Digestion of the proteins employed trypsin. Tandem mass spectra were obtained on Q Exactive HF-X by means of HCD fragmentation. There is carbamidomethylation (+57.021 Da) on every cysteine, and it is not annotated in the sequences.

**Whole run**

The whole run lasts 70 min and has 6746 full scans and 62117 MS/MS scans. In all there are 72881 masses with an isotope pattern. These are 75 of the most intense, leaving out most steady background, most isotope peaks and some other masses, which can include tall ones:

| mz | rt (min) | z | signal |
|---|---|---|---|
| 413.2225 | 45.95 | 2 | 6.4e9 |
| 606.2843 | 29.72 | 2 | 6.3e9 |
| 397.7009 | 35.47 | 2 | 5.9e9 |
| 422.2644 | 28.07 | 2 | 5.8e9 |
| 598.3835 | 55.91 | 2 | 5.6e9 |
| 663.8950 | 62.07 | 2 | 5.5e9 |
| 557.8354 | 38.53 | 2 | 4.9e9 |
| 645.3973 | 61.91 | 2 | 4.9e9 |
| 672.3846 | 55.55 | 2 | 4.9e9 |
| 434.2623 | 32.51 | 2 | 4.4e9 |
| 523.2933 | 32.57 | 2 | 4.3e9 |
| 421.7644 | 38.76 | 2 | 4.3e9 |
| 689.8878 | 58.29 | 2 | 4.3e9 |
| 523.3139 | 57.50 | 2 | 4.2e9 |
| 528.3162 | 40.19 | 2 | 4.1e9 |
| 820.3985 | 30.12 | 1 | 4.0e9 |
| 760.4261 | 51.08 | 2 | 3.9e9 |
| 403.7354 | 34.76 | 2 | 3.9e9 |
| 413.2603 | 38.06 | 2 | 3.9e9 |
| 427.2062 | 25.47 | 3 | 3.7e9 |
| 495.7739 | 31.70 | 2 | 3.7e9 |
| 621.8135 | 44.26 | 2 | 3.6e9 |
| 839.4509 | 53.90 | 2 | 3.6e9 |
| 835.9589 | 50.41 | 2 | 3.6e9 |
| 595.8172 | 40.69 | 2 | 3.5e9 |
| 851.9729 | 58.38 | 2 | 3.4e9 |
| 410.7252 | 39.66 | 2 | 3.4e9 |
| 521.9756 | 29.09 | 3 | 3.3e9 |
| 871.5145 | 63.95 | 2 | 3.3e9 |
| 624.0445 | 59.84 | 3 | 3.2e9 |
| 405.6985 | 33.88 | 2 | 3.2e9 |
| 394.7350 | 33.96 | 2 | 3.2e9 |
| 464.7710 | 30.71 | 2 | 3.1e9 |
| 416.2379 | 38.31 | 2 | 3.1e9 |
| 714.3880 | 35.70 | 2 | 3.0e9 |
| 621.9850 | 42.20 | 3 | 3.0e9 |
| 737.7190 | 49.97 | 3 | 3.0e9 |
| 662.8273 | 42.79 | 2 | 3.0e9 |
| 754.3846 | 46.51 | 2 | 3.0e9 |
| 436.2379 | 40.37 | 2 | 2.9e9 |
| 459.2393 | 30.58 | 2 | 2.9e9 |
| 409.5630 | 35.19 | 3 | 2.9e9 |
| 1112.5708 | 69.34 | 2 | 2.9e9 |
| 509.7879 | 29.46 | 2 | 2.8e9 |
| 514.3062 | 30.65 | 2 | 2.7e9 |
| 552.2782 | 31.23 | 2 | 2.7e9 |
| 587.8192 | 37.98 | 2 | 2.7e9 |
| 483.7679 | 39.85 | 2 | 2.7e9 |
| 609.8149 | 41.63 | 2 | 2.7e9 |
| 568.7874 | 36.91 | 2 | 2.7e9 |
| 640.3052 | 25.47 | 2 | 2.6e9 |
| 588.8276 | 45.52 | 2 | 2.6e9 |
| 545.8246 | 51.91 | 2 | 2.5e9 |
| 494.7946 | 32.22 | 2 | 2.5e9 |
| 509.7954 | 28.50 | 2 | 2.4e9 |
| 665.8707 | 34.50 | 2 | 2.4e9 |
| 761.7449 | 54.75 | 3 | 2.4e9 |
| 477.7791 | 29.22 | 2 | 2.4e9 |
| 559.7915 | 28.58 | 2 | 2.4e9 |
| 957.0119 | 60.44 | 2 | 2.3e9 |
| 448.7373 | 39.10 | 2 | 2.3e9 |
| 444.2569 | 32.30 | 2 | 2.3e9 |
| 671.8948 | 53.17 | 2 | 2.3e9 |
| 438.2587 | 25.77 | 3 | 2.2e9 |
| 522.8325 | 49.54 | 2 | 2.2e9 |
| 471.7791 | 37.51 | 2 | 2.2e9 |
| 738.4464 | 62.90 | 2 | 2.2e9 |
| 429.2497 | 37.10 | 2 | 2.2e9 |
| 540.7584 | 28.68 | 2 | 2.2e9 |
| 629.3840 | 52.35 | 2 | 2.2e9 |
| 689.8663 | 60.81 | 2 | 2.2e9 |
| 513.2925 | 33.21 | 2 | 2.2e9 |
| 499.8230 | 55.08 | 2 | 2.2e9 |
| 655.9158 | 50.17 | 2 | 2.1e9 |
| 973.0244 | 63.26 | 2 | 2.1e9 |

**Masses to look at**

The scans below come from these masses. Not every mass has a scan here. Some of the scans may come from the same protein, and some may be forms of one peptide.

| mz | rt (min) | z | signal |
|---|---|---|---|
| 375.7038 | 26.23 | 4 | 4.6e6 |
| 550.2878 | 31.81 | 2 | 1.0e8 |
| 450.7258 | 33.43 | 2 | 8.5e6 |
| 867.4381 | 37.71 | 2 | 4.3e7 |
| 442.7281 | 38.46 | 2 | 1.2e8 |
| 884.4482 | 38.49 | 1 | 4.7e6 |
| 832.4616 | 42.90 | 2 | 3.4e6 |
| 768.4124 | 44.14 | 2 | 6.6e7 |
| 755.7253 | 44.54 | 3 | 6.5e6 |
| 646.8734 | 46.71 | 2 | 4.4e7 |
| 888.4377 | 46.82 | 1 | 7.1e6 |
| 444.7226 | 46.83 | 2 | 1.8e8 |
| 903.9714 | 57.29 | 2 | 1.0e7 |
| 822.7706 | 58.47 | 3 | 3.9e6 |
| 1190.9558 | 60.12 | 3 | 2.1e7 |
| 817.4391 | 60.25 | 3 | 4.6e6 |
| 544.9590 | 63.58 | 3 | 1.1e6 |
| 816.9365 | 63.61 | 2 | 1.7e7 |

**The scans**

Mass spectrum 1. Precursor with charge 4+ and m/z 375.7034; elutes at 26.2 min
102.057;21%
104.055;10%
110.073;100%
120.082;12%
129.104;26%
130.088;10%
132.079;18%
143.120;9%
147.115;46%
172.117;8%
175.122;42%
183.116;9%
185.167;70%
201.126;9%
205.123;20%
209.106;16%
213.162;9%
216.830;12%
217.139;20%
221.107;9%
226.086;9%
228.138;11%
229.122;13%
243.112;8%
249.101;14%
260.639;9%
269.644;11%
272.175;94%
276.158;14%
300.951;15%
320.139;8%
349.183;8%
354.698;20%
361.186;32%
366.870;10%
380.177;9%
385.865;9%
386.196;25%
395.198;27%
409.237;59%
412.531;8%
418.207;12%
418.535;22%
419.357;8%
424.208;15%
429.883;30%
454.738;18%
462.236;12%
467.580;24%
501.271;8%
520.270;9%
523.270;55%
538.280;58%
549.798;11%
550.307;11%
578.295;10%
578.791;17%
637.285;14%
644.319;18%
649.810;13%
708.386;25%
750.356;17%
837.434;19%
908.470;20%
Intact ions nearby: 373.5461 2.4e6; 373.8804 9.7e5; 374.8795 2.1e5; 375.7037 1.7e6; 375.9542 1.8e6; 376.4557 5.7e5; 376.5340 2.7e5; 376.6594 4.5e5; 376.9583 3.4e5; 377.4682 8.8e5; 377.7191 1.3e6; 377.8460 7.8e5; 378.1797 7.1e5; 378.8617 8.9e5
Ions assigned: imm(E) at 102.057, imm(H) at 110.073, y1 at 175.122, a2 at 185.167, y3(2+) at 205.123, int HA at 209.106, b2 at 213.162, int LN at 228.138, int NQ at 243.112, y4-18(2+) at 260.639, y4(2+) at 269.644, y2 at 272.175, y9(3+) at 349.183, y6(2+) at 354.698, y3 at 409.237, y11(3+) at 429.883, y8(2+) at 454.738, y12(3+) at 467.580, y4-18 at 520.270, y9(2+) at 523.270, y4 at 538.280, y10-18(2+) at 578.295, y10-17(2+) at 578.791, y11(2+) at 644.319, y6 at 708.386, y7 at 837.434, y8 at 908.470
Rank 1: VLNQHAEGIEHPR (confidence 0.99)

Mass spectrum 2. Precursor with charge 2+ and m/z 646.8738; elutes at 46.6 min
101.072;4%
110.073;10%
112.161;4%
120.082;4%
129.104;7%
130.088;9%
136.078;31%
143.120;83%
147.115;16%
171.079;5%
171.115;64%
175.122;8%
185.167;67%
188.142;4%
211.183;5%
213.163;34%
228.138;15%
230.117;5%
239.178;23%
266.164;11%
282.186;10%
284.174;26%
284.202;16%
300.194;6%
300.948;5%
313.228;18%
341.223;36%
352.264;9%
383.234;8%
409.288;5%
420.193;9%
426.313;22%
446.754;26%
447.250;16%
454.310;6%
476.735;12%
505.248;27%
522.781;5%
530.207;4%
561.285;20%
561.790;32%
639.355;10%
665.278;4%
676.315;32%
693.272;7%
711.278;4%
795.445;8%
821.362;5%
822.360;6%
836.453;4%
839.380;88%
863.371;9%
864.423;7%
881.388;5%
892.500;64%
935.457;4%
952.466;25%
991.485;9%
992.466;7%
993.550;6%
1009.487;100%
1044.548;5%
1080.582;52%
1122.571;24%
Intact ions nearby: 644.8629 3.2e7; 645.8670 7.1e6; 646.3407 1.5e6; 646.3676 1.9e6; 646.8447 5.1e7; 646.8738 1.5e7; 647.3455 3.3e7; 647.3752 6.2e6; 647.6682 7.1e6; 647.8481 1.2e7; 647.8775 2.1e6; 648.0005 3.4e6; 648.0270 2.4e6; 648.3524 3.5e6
Ions assigned: imm(Y) at 136.078, y1 at 175.122, a2 at 185.167, b2 at 213.163, b3-18 at 282.186, b3 at 300.194, b4-18 at 383.234, y8(2+) at 446.754, y5 at 639.355, y7 at 795.445, y8 at 892.500, y9 at 993.550, y10 at 1080.582
Rank 1: VISTPGVSYLTR (confidence 0.99)

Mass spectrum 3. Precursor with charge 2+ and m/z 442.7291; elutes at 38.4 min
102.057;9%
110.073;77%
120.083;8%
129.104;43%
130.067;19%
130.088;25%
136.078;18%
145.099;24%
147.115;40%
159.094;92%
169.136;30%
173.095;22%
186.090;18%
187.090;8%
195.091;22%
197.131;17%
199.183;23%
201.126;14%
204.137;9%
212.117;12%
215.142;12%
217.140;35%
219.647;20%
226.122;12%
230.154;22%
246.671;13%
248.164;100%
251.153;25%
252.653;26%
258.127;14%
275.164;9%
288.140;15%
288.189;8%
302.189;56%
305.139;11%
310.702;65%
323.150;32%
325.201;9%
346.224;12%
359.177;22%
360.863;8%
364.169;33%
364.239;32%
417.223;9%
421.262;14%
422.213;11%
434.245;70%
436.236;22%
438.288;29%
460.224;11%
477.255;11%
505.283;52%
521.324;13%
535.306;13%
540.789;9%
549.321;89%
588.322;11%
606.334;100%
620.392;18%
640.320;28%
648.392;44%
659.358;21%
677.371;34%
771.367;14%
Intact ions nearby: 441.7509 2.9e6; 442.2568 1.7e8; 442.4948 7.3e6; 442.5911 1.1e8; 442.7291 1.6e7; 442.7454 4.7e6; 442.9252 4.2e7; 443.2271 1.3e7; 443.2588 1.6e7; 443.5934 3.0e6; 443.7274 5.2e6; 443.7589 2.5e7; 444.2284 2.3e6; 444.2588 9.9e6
Ions assigned: y1-18 at 129.104, y1-17 at 130.088, imm(Y) at 136.078, y1 at 147.115, y2 at 204.137, a2 at 217.140, y3 at 364.169, y4-17 at 460.224, y4 at 477.255, y5 at 640.320, y6 at 771.367
Rank 1: IMYICGK (confidence 0.90)
Likely interfering peptide: LLHGQVATAWTK, charge 3, m/z 442.26; its peaks: y2 at 248.164, b3 at 364.239, b4 at 421.262, y3 at 434.245, y4 at 505.283, b5 at 549.321, y5 at 606.334, b6 at 648.392, y6 at 677.371

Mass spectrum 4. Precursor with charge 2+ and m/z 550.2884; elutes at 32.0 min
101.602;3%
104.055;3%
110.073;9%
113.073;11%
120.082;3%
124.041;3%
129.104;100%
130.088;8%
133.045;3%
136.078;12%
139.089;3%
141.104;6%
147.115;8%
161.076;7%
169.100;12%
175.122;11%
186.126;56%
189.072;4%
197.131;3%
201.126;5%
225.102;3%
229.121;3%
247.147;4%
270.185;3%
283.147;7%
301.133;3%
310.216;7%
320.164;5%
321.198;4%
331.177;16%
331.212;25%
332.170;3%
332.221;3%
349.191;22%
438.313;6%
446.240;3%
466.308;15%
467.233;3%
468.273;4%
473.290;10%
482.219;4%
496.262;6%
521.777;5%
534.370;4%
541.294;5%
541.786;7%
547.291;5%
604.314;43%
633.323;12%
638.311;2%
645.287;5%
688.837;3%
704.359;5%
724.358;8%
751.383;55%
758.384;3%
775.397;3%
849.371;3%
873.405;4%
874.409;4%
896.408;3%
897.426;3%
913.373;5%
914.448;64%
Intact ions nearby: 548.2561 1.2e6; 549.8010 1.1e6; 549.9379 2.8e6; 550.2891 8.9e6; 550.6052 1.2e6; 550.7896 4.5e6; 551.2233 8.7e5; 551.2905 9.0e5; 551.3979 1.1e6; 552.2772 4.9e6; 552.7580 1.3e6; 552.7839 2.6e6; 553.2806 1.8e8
Ions assigned: imm(F) at 120.082, imm(Y) at 136.078, b2-17 at 169.100, y1 at 175.122, b2 at 186.126, a3 at 321.198, b3-18 at 331.177, y3 at 331.212, b3 at 349.191, y4 at 446.240, b4 at 496.262, y9(2+) at 521.777, y5 at 547.291, y6 at 604.314, y7 at 751.383, y8-17 at 897.426, y8 at 914.448
Rank 1: GKYFGTDGVR (confidence 0.99)
Likely interfering peptide: KEQGSDIDAACGQLR, charge 3, m/z 549.94; its peaks: y4 at 473.290, y5 at 633.323, y6 at 704.359, y7 at 775.397, b8 at 873.405

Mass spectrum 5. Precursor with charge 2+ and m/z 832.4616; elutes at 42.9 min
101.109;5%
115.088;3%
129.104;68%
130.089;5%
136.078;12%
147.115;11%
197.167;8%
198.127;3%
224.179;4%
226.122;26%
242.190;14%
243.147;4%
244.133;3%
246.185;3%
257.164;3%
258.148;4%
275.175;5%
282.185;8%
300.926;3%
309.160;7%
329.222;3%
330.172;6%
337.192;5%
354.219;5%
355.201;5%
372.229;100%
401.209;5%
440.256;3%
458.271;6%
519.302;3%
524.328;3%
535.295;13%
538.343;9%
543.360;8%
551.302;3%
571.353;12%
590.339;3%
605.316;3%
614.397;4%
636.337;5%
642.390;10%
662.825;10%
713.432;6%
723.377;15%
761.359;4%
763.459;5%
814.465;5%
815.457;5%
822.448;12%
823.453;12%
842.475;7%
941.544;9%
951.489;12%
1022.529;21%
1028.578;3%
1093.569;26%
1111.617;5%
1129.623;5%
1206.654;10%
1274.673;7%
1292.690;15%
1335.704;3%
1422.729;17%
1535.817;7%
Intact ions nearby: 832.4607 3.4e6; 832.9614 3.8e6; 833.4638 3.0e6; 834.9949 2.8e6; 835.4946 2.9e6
Ions assigned: a1 at 101.109, y1-18 at 129.104, y1-17 at 130.089, imm(Y) at 136.078, y1 at 147.115, int PQ-28 at 198.127, b2-18 at 224.179, int PQ at 226.122, b2 at 242.190, y2-18 at 257.164, y2-17 at 258.148, y2 at 275.175, b3 at 329.222, int LSE at 330.172, y3-18 at 354.219, y3-17 at 355.201, y3 at 372.229, int SELA at 401.209, b4-18 at 440.256, b4 at 458.271, y4 at 535.295, a5 at 543.360, b5 at 571.353, a6 at 614.397, b6 at 642.390, b7 at 713.432, y6 at 723.377, y7 at 822.448, precursor-18(2+) at 823.453, b8 at 842.475, b9 at 941.544, y8 at 951.489, y9 at 1022.529, b10 at 1028.578, y10 at 1093.569, b11-18 at 1111.617, b11 at 1129.623, y11 at 1206.654, b12-18 at 1274.673, b12 at 1292.690, y12 at 1335.704, y13 at 1422.729, y14 at 1535.817
Rank 1: KLSELAAEVSTYPQK (confidence 0.99)

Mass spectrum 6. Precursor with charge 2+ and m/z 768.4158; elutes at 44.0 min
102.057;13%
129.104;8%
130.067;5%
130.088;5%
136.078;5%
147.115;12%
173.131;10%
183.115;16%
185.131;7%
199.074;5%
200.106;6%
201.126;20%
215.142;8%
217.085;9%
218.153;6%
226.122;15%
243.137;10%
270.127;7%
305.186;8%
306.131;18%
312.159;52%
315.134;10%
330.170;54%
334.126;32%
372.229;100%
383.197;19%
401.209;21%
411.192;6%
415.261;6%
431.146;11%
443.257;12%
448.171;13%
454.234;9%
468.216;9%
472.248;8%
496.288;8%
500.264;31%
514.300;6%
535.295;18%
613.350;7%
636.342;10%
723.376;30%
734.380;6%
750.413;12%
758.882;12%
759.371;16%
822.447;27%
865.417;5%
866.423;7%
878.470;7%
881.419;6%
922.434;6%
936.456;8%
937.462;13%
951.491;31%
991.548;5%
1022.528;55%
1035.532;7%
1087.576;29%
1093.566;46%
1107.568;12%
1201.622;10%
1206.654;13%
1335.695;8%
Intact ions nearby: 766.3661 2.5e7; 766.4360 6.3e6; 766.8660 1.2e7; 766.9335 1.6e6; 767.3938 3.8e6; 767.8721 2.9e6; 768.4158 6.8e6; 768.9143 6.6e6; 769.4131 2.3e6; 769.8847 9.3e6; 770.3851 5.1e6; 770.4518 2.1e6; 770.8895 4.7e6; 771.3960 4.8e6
Compared with scan 5, the neutral mass is about 128.09 Da lighter. Recurring here: that scan's y4, y6, y7, y8, y9, y10, y11 and y12. Moved by the same mass: scan 5's b3 to 201.126 (b2 here), b4 to 330.170 (b3 here), b5 to 443.257 (b4 here).
Ions assigned: imm(E) at 102.057, y1-18 at 129.104, y1-17 at 130.088, imm(Y) at 136.078, y1 at 147.115, a2 at 173.131, b2-18 at 183.115, int LA at 185.131, int SE-18 at 199.074, b2 at 201.126, int EL-28 at 215.142, int SE at 217.085, int PQ at 226.122, int EL at 243.137, b3-18 at 312.159, b3 at 330.170, y3 at 372.229, int SELA at 401.209, a4 at 415.261, b4 at 443.257, b5-18 at 496.288, y4 at 535.295, y5 at 636.342, y6 at 723.376, y7 at 822.447, y8 at 951.491, y9 at 1022.528, y10 at 1093.566, y11 at 1206.654, y12 at 1335.695
Rank 1: LSELAAEVSTYPQK (confidence 0.99)
Likely interfering peptide: QADIGIAMGSGTDVAK, charge 2, m/z 767.39; its peaks: b2 at 200.106, y2 at 218.153, b3 at 315.134, y8 at 734.380, y9 at 865.417, y10 at 936.456

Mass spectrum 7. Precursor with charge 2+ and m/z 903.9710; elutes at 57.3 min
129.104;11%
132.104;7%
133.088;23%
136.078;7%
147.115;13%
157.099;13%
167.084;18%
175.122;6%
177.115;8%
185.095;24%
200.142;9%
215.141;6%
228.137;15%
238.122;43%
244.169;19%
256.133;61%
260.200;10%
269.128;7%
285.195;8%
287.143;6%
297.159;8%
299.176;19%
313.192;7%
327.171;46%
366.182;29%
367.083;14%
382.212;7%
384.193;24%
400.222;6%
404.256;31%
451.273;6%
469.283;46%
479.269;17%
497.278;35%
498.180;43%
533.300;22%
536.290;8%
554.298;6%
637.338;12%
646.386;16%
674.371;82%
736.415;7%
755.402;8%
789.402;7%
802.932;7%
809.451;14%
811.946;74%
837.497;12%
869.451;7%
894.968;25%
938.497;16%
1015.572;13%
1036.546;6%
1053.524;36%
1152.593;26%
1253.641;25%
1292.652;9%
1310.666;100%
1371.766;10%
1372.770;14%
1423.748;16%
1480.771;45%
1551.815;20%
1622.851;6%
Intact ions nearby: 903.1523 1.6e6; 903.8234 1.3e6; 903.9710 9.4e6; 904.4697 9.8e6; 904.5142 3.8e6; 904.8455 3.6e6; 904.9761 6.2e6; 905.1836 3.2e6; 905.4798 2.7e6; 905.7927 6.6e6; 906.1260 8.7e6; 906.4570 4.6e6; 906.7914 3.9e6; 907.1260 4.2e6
Ions assigned: y1-18 at 129.104, imm(Y) at 136.078, y1 at 147.115, a2 at 157.099, b2-18 at 167.084, b2 at 185.095, a3 at 228.137, b3-18 at 238.122, b3 at 256.133, y2 at 260.200, a4 at 299.176, int AAGL at 313.192, b4 at 327.171, b5-18 at 366.182, b5 at 384.193, y4 at 404.256, a6 at 469.283, b6-18 at 479.269, b6 at 497.278, y5 at 533.300, b7-18 at 536.290, b7 at 554.298, b8-18 at 637.338, y6 at 646.386, b9-18 at 736.415, y7 at 809.451, b10 at 869.451, precursor-18(2+) at 894.968, y8 at 938.497, y9 at 1053.524, y10 at 1152.593, y11 at 1253.641, y12-18 at 1292.652, y12 at 1310.666, y13 at 1423.748, y14 at 1480.771, y15 at 1551.815, y16 at 1622.851
Rank 1: PSAAGLGTVDEYLEGSLK (confidence 0.99)

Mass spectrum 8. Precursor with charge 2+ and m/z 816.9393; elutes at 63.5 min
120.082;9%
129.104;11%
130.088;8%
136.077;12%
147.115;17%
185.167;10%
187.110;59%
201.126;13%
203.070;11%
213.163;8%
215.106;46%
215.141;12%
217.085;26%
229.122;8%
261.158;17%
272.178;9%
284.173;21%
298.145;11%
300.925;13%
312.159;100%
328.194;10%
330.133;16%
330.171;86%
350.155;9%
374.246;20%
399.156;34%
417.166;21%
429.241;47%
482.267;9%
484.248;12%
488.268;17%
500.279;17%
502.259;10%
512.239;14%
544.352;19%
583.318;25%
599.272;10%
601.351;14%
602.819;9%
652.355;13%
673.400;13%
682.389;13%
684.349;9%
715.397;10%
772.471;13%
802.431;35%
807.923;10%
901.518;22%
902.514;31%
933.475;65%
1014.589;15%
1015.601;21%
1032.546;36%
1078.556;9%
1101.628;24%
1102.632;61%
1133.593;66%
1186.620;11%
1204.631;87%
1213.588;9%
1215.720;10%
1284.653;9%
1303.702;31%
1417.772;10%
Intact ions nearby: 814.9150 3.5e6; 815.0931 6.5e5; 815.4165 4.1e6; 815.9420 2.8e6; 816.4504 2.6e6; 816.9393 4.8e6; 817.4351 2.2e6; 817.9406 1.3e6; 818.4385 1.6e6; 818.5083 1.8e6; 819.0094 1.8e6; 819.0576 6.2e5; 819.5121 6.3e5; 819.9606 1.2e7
Ions assigned: imm(F) at 120.082, y1-18 at 129.104, y1-17 at 130.088, y1 at 147.115, int IV-28 at 185.167, int TV at 201.126, int IV at 213.163, int TI at 215.141, b2 at 217.085, y2 at 284.173, b3-18 at 312.159, b3 at 330.171, b4 at 429.241, b5-18 at 482.267, y4 at 488.268, b5 at 500.279, b6-18 at 583.318, y5 at 601.351, y11(2+) at 602.819, y12(2+) at 652.355, b7-18 at 682.389, y6 at 715.397, y7 at 802.431, precursor-18(2+) at 807.923, y8 at 933.475, y9 at 1032.546, y10 at 1133.593, y11-18 at 1186.620, y11 at 1204.631, y12 at 1303.702
Rank 1: DTIVATVMSNLGFHK (confidence 0.99)
Likely interfering peptide: DVDSLSIEVEGLLNK, charge 2, m/z 815.95; its peaks: b2 at 215.106, y2 at 261.158, b3 at 330.133, y3 at 374.246, b4 at 417.166, y5 at 544.352, y6 at 673.400, y7 at 772.471, y10 at 1101.628

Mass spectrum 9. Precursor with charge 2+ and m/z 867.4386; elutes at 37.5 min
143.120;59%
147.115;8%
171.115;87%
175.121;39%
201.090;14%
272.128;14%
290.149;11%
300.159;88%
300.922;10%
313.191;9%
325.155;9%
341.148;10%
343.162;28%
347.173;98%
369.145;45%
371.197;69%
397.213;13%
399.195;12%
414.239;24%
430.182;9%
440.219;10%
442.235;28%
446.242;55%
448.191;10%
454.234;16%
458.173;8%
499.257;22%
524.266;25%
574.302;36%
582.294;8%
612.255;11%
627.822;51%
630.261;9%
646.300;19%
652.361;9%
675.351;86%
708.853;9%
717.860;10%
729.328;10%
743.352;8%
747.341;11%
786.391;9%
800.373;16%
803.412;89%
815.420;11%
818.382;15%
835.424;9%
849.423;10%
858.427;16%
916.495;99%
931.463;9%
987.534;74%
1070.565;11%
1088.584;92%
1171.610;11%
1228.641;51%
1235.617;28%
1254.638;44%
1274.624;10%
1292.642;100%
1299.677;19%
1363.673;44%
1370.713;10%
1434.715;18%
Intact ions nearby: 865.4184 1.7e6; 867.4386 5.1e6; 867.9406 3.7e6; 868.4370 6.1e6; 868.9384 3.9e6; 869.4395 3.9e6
Ions assigned: a2 at 143.120, b2 at 171.115, y1 at 175.121, int EA at 201.090, int EAA at 272.128, y2 at 290.149, b3 at 300.159, int ALQ at 313.191, y3 at 347.173, b4 at 371.197, a5 at 414.239, b5 at 442.235, y4 at 446.242, b6 at 499.257, y5 at 574.302, b7-64 at 582.294, b7 at 646.300, y6 at 675.351, y14-18(2+) at 708.853, y14(2+) at 717.860, b8-18 at 729.328, b8 at 747.341, y7-17 at 786.391, b9-18 at 800.373, y7 at 803.412, b9 at 818.382, precursor-18(2+) at 858.427, y8 at 916.495, b10 at 931.463, y9 at 987.534, y10-18 at 1070.565, y10 at 1088.584, y12-64 at 1228.641, y11 at 1235.617, y12-18 at 1274.624, y12 at 1292.642, y13-64 at 1299.677, y13 at 1363.673, y14-64 at 1370.713, y14 at 1434.715
Rank 1: AVEAAGM(ox)TALQTQVGDR (confidence 0.99)

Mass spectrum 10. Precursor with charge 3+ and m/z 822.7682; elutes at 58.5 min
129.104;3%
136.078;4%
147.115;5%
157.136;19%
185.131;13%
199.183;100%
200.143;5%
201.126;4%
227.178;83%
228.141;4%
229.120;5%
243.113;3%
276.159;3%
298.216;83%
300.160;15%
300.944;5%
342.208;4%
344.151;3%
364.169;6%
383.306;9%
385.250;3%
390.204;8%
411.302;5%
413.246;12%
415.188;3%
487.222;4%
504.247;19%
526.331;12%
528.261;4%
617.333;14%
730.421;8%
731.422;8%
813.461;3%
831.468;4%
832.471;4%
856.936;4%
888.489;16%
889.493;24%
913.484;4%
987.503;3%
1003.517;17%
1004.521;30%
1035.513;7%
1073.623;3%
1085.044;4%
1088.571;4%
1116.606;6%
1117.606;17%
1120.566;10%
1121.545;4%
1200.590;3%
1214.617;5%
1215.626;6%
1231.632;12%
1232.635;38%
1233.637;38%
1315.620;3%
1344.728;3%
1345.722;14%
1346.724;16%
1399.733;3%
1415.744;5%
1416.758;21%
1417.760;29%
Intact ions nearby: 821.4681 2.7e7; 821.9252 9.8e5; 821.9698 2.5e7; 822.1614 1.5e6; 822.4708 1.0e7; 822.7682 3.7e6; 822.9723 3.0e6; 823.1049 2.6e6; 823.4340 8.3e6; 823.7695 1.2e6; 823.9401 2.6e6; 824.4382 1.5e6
Ions assigned: y1-18 at 129.104, imm(Y) at 136.078, y1 at 147.115, a2 at 199.183, b2 at 227.178, b3 at 298.216, int ELG at 300.160, int VDE at 344.151, y3 at 364.169, int AVDE at 415.188, b16-18(2+) at 831.468, y15(2+) at 856.936, y18-64(2+) at 1003.517, y18(2+) at 1035.513, y19(2+) at 1085.044, y20-64(2+) at 1088.571, y20(2+) at 1120.566, y10 at 1200.590, y11 at 1315.620
Rank 1: IIAVDELGQIVDGDKIM(ox)YICGK (confidence 0.90)

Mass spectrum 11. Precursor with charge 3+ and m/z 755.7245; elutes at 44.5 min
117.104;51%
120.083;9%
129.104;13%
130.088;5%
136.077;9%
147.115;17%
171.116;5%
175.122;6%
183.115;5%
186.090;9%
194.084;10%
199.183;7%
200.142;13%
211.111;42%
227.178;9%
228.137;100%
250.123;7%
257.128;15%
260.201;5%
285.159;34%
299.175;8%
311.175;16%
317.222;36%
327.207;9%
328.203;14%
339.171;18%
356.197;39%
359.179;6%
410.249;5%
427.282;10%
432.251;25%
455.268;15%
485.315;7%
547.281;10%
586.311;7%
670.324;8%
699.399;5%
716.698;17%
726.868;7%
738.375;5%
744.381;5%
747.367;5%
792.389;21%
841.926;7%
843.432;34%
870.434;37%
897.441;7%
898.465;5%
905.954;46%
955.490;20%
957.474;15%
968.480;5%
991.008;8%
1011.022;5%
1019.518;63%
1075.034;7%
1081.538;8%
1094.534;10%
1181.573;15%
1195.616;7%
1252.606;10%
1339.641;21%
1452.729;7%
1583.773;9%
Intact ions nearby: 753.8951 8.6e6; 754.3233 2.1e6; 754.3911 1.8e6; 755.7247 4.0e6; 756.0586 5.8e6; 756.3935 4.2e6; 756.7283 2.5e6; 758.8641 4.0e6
Ions assigned: y1-18 at 129.104, y1-17 at 130.088, y1 at 147.115, int AV at 171.116, int QG at 186.090, a2 at 200.142, b2-17 at 211.111, b2 at 228.137, int QGA at 257.128, y2 at 260.201, b3 at 285.159, int GAVA at 299.175, y3 at 317.222, int VAGV at 327.207, a4 at 328.203, b4-17 at 339.171, b4 at 356.197, int AGVM at 359.179, y4 at 432.251, b5 at 455.268, y5 at 547.281, y13(2+) at 670.324, y14(2+) at 726.868, y15(2+) at 792.389, y16(2+) at 841.926, y8 at 843.432, y17(2+) at 870.434, y18-17(2+) at 897.441, y18(2+) at 905.954, y19(2+) at 955.490, y9 at 957.474, y20(2+) at 991.008, y21(2+) at 1019.518, y22-17(2+) at 1075.034, y10 at 1094.534, y11 at 1181.573, y12 at 1252.606, y13 at 1339.641, y14 at 1452.729, y15 at 1583.773
Rank 1: VQGAVAGVMISASHNPAQDN(deam)GIK (confidence 0.99)

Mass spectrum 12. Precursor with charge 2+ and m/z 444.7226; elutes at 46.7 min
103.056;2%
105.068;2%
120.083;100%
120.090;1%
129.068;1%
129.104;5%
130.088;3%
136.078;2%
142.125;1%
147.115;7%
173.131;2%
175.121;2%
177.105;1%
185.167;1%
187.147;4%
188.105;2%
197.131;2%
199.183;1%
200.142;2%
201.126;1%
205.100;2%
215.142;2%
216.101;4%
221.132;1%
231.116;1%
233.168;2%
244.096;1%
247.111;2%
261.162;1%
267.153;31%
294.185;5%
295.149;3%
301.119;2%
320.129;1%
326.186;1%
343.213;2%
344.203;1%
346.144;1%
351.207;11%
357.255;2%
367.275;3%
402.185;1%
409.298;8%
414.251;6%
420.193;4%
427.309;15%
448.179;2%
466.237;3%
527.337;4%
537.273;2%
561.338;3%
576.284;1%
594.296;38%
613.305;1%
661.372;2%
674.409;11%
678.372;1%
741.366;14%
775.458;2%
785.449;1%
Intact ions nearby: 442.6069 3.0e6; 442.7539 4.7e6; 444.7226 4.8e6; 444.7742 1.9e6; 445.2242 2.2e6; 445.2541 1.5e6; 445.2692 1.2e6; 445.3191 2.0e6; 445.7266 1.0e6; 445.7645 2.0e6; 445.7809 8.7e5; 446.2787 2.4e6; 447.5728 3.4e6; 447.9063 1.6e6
Ions assigned: imm(F) at 120.083, int GA at 129.068, y1-18 at 129.104, y1-17 at 130.088, y1 at 147.115, int FG-28 at 177.105, int FG at 205.100, int GAD at 244.096, a2 at 267.153, y2 at 294.185, b2 at 295.149, int GADG at 301.119, int DGF at 320.129, y3 at 351.207, y4 at 466.237, y5 at 537.273, y6-18 at 576.284, y6 at 594.296, y7 at 741.366
Rank 1: FFGADGFK (confidence 0.99)
Likely interfering peptide: LTFLAPAR, charge 2, m/z 444.78; its peaks: y1 at 175.121, b2 at 215.142, y3 at 343.213, y4 at 414.251, y5 at 527.337, y6 at 674.409, y7 at 775.458

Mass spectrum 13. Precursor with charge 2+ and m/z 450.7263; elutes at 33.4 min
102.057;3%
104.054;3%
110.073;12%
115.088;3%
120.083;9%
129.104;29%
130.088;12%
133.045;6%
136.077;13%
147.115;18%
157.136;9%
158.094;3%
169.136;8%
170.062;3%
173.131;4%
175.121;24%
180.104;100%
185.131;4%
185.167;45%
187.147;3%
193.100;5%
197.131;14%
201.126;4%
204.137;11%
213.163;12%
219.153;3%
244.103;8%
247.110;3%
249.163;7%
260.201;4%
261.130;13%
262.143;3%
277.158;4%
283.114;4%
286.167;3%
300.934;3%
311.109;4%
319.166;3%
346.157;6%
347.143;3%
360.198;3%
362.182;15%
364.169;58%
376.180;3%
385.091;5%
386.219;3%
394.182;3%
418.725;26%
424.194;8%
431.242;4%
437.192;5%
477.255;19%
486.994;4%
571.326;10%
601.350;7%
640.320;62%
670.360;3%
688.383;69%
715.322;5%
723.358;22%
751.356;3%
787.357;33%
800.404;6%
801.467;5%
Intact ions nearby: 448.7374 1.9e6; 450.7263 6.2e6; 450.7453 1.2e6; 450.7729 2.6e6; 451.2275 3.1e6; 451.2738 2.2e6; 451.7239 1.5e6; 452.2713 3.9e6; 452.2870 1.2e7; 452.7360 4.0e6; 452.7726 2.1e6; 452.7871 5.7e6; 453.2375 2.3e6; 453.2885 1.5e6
Relative to scan 3, the neutral mass is about 15.99 Da heavier. Shared peaks include scan 3's y1, y2, y3, y4 and y5. Shifted by that mass: scan 3's y6 to 787.357.
Ions assigned: imm(M) at 104.054, y1-18 at 129.104, y1-17 at 130.088, imm(C(cam)) at 133.045, imm(Y) at 136.077, y1 at 147.115, b2-64 at 197.131, y2 at 204.137, b2 at 261.130, y3-18 at 346.157, y3-17 at 347.143, b3-64 at 360.198, y6-64(2+) at 362.182, y3 at 364.169, y6(2+) at 394.182, precursor-64(2+) at 418.725, b3 at 424.194, int YIC at 437.192, y4 at 477.255, y5 at 640.320, y6-64 at 723.358, y6 at 787.357
Rank 1: IM(ox)YICGK (confidence 0.99)

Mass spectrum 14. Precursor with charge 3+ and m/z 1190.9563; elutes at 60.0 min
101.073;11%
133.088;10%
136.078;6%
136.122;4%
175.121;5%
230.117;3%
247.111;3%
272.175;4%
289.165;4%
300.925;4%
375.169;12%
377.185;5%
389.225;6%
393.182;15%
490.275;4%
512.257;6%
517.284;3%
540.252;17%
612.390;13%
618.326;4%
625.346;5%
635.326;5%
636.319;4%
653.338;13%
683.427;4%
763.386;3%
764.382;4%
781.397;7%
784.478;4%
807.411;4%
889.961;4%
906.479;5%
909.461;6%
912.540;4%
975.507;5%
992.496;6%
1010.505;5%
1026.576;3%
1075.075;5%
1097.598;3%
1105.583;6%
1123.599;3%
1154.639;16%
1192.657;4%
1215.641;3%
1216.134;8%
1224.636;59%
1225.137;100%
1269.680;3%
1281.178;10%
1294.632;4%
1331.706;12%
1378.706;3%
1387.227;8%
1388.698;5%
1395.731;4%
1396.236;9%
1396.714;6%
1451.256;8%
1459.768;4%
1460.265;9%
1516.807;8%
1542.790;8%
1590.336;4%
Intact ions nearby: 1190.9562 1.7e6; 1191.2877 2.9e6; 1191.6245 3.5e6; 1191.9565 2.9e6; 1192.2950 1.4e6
Ions assigned: imm(Q) at 101.073, imm(Y) at 136.078, y1 at 175.121, int TQ at 230.117, b2-18 at 247.111, y2 at 289.165, b3-18 at 375.169, int TQF at 377.185, int QFL at 389.225, b3 at 393.182, int TQFL at 490.275, a4 at 512.257, int QFLQ at 517.284, b4 at 540.252, y5 at 612.390, a5 at 625.346, b5-18 at 635.326, b5-17 at 636.319, b5 at 653.338, y6 at 683.427, b6-18 at 763.386, b6 at 781.397, y7 at 784.478, y17(2+) at 889.961, b7 at 909.461, y9 at 912.540, b8-18 at 992.496, b8 at 1010.505, y10 at 1026.576, y21(2+) at 1075.075, b9-18 at 1105.583, b9 at 1123.599, y12 at 1154.639, y24-18(2+) at 1215.641, y24-17(2+) at 1216.134, y24(2+) at 1224.636, y24(2+) 13C at 1225.137, y13 at 1269.680, y25(2+) at 1281.178, y26(2+) at 1331.706, y27-17(2+) at 1387.227, y27(2+) at 1395.731, y27(2+) 13C at 1396.236, y28-17(2+) at 1451.256, y28(2+) at 1459.768, y28(2+) 13C at 1460.265, y15 at 1542.790
Rank 1: YTQFLQQTIPSDLSGLHVCLDGANGATAPLLNR (confidence 0.99)

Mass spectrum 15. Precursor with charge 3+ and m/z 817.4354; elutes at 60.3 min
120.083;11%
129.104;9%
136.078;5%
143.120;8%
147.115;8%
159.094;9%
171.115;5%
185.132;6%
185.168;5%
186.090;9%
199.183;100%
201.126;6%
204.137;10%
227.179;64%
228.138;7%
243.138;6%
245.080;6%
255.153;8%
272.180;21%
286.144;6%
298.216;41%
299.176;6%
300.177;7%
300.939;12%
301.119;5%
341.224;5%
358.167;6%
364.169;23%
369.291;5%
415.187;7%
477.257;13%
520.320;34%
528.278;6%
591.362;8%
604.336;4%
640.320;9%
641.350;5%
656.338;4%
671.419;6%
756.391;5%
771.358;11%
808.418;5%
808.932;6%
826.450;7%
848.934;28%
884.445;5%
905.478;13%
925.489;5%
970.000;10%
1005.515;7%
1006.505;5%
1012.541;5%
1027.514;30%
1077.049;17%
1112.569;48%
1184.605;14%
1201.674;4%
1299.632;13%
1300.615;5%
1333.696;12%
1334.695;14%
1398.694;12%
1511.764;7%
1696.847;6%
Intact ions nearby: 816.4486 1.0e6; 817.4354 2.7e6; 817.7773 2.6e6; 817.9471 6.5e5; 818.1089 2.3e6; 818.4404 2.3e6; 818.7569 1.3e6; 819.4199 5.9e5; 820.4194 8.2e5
Against scan 10, the neutral mass is about 16.00 Da lighter. The peaks in common include scan 10's b2, b3, y1 and y3. Moved by the same mass, divided by the ion's charge: scan 10's y10 to 1184.605, y11 to 1299.632, y15(2+) to 848.934, y18(2+) to 1027.514, y19(2+) to 1077.049.
Ions assigned: y1-18 at 129.104, imm(Y) at 136.078, int AV-28 at 143.120, y1 at 147.115, int AV at 171.115, int IA at 185.132, int GQ at 186.090, a2 at 199.183, y2 at 204.137, b2 at 227.179, int EL at 243.138, int DE at 245.080, int AVD at 286.144, b3 at 298.216, int LGQ at 299.176, int QIV at 341.224, int DEL at 358.167, y3 at 364.169, int AVDE at 415.187, y4 at 477.257, y5 at 640.320, b6 at 641.350, y13(2+) at 756.391, y6 at 771.358, y15(2+) at 848.934, y7 at 884.445, y16(2+) at 905.478, y17(2+) at 970.000, y8 at 1012.541, y18(2+) at 1027.514, y19(2+) at 1077.049, y20(2+) at 1112.569, y10 at 1184.605, y11 at 1299.632, y12 at 1398.694, y13 at 1511.764, y15 at 1696.847
Rank 1: IIAVDELGQIVDGDKIMYICGK (confidence 0.99)

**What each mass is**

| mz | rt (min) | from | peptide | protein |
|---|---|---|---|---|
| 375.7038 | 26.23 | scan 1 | VLNQHAEGIEHPR | glmM |
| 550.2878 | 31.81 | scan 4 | GKYFGTDGVR | glmM |
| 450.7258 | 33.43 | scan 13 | IM(ox)YICGK | glmM |
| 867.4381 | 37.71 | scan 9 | AVEAAGM(ox)TALQTQVGDR | glmM |
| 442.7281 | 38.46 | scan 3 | IMYICGK | glmM |
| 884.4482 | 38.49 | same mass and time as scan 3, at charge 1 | IMYICGK | glmM |
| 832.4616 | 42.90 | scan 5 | KLSELAAEVSTYPQK | glmM |
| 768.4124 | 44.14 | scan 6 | LSELAAEVSTYPQK | glmM |
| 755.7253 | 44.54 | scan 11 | VQGAVAGVMISASHNPAQDN(deam)GIK | glmM |
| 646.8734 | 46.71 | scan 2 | VISTPGVSYLTR | glmM |
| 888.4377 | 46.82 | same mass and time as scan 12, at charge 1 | FFGADGFK | glmM |
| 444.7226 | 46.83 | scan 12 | FFGADGFK | glmM |
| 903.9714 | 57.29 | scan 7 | PSAAGLGTVDEYLEGSLK | glmM |
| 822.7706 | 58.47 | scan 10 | IIAVDELGQIVDGDKIM(ox)YICGK | glmM |
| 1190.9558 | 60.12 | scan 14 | YTQFLQQTIPSDLSGLHVCLDGANGATAPLLNR | glmM |
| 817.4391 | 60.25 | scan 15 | IIAVDELGQIVDGDKIMYICGK | glmM |
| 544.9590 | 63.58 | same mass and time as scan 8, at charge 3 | DTIVATVMSNLGFHK | glmM |
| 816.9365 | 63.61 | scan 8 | DTIVATVMSNLGFHK | glmM |

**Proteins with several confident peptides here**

- Scans 1, 2, 3, 4, 5, 6, 7, 8, 9, 10, 11, 12, 13, 14 and 15: 13 peptides of Phosphoglucosamine mutase (glmM, A0A2R7ZWE5). These scans cover residues 2-11, 33-45, 79-121, 144-194, 249-270, 281-312 and 361-375 of its 452 residues.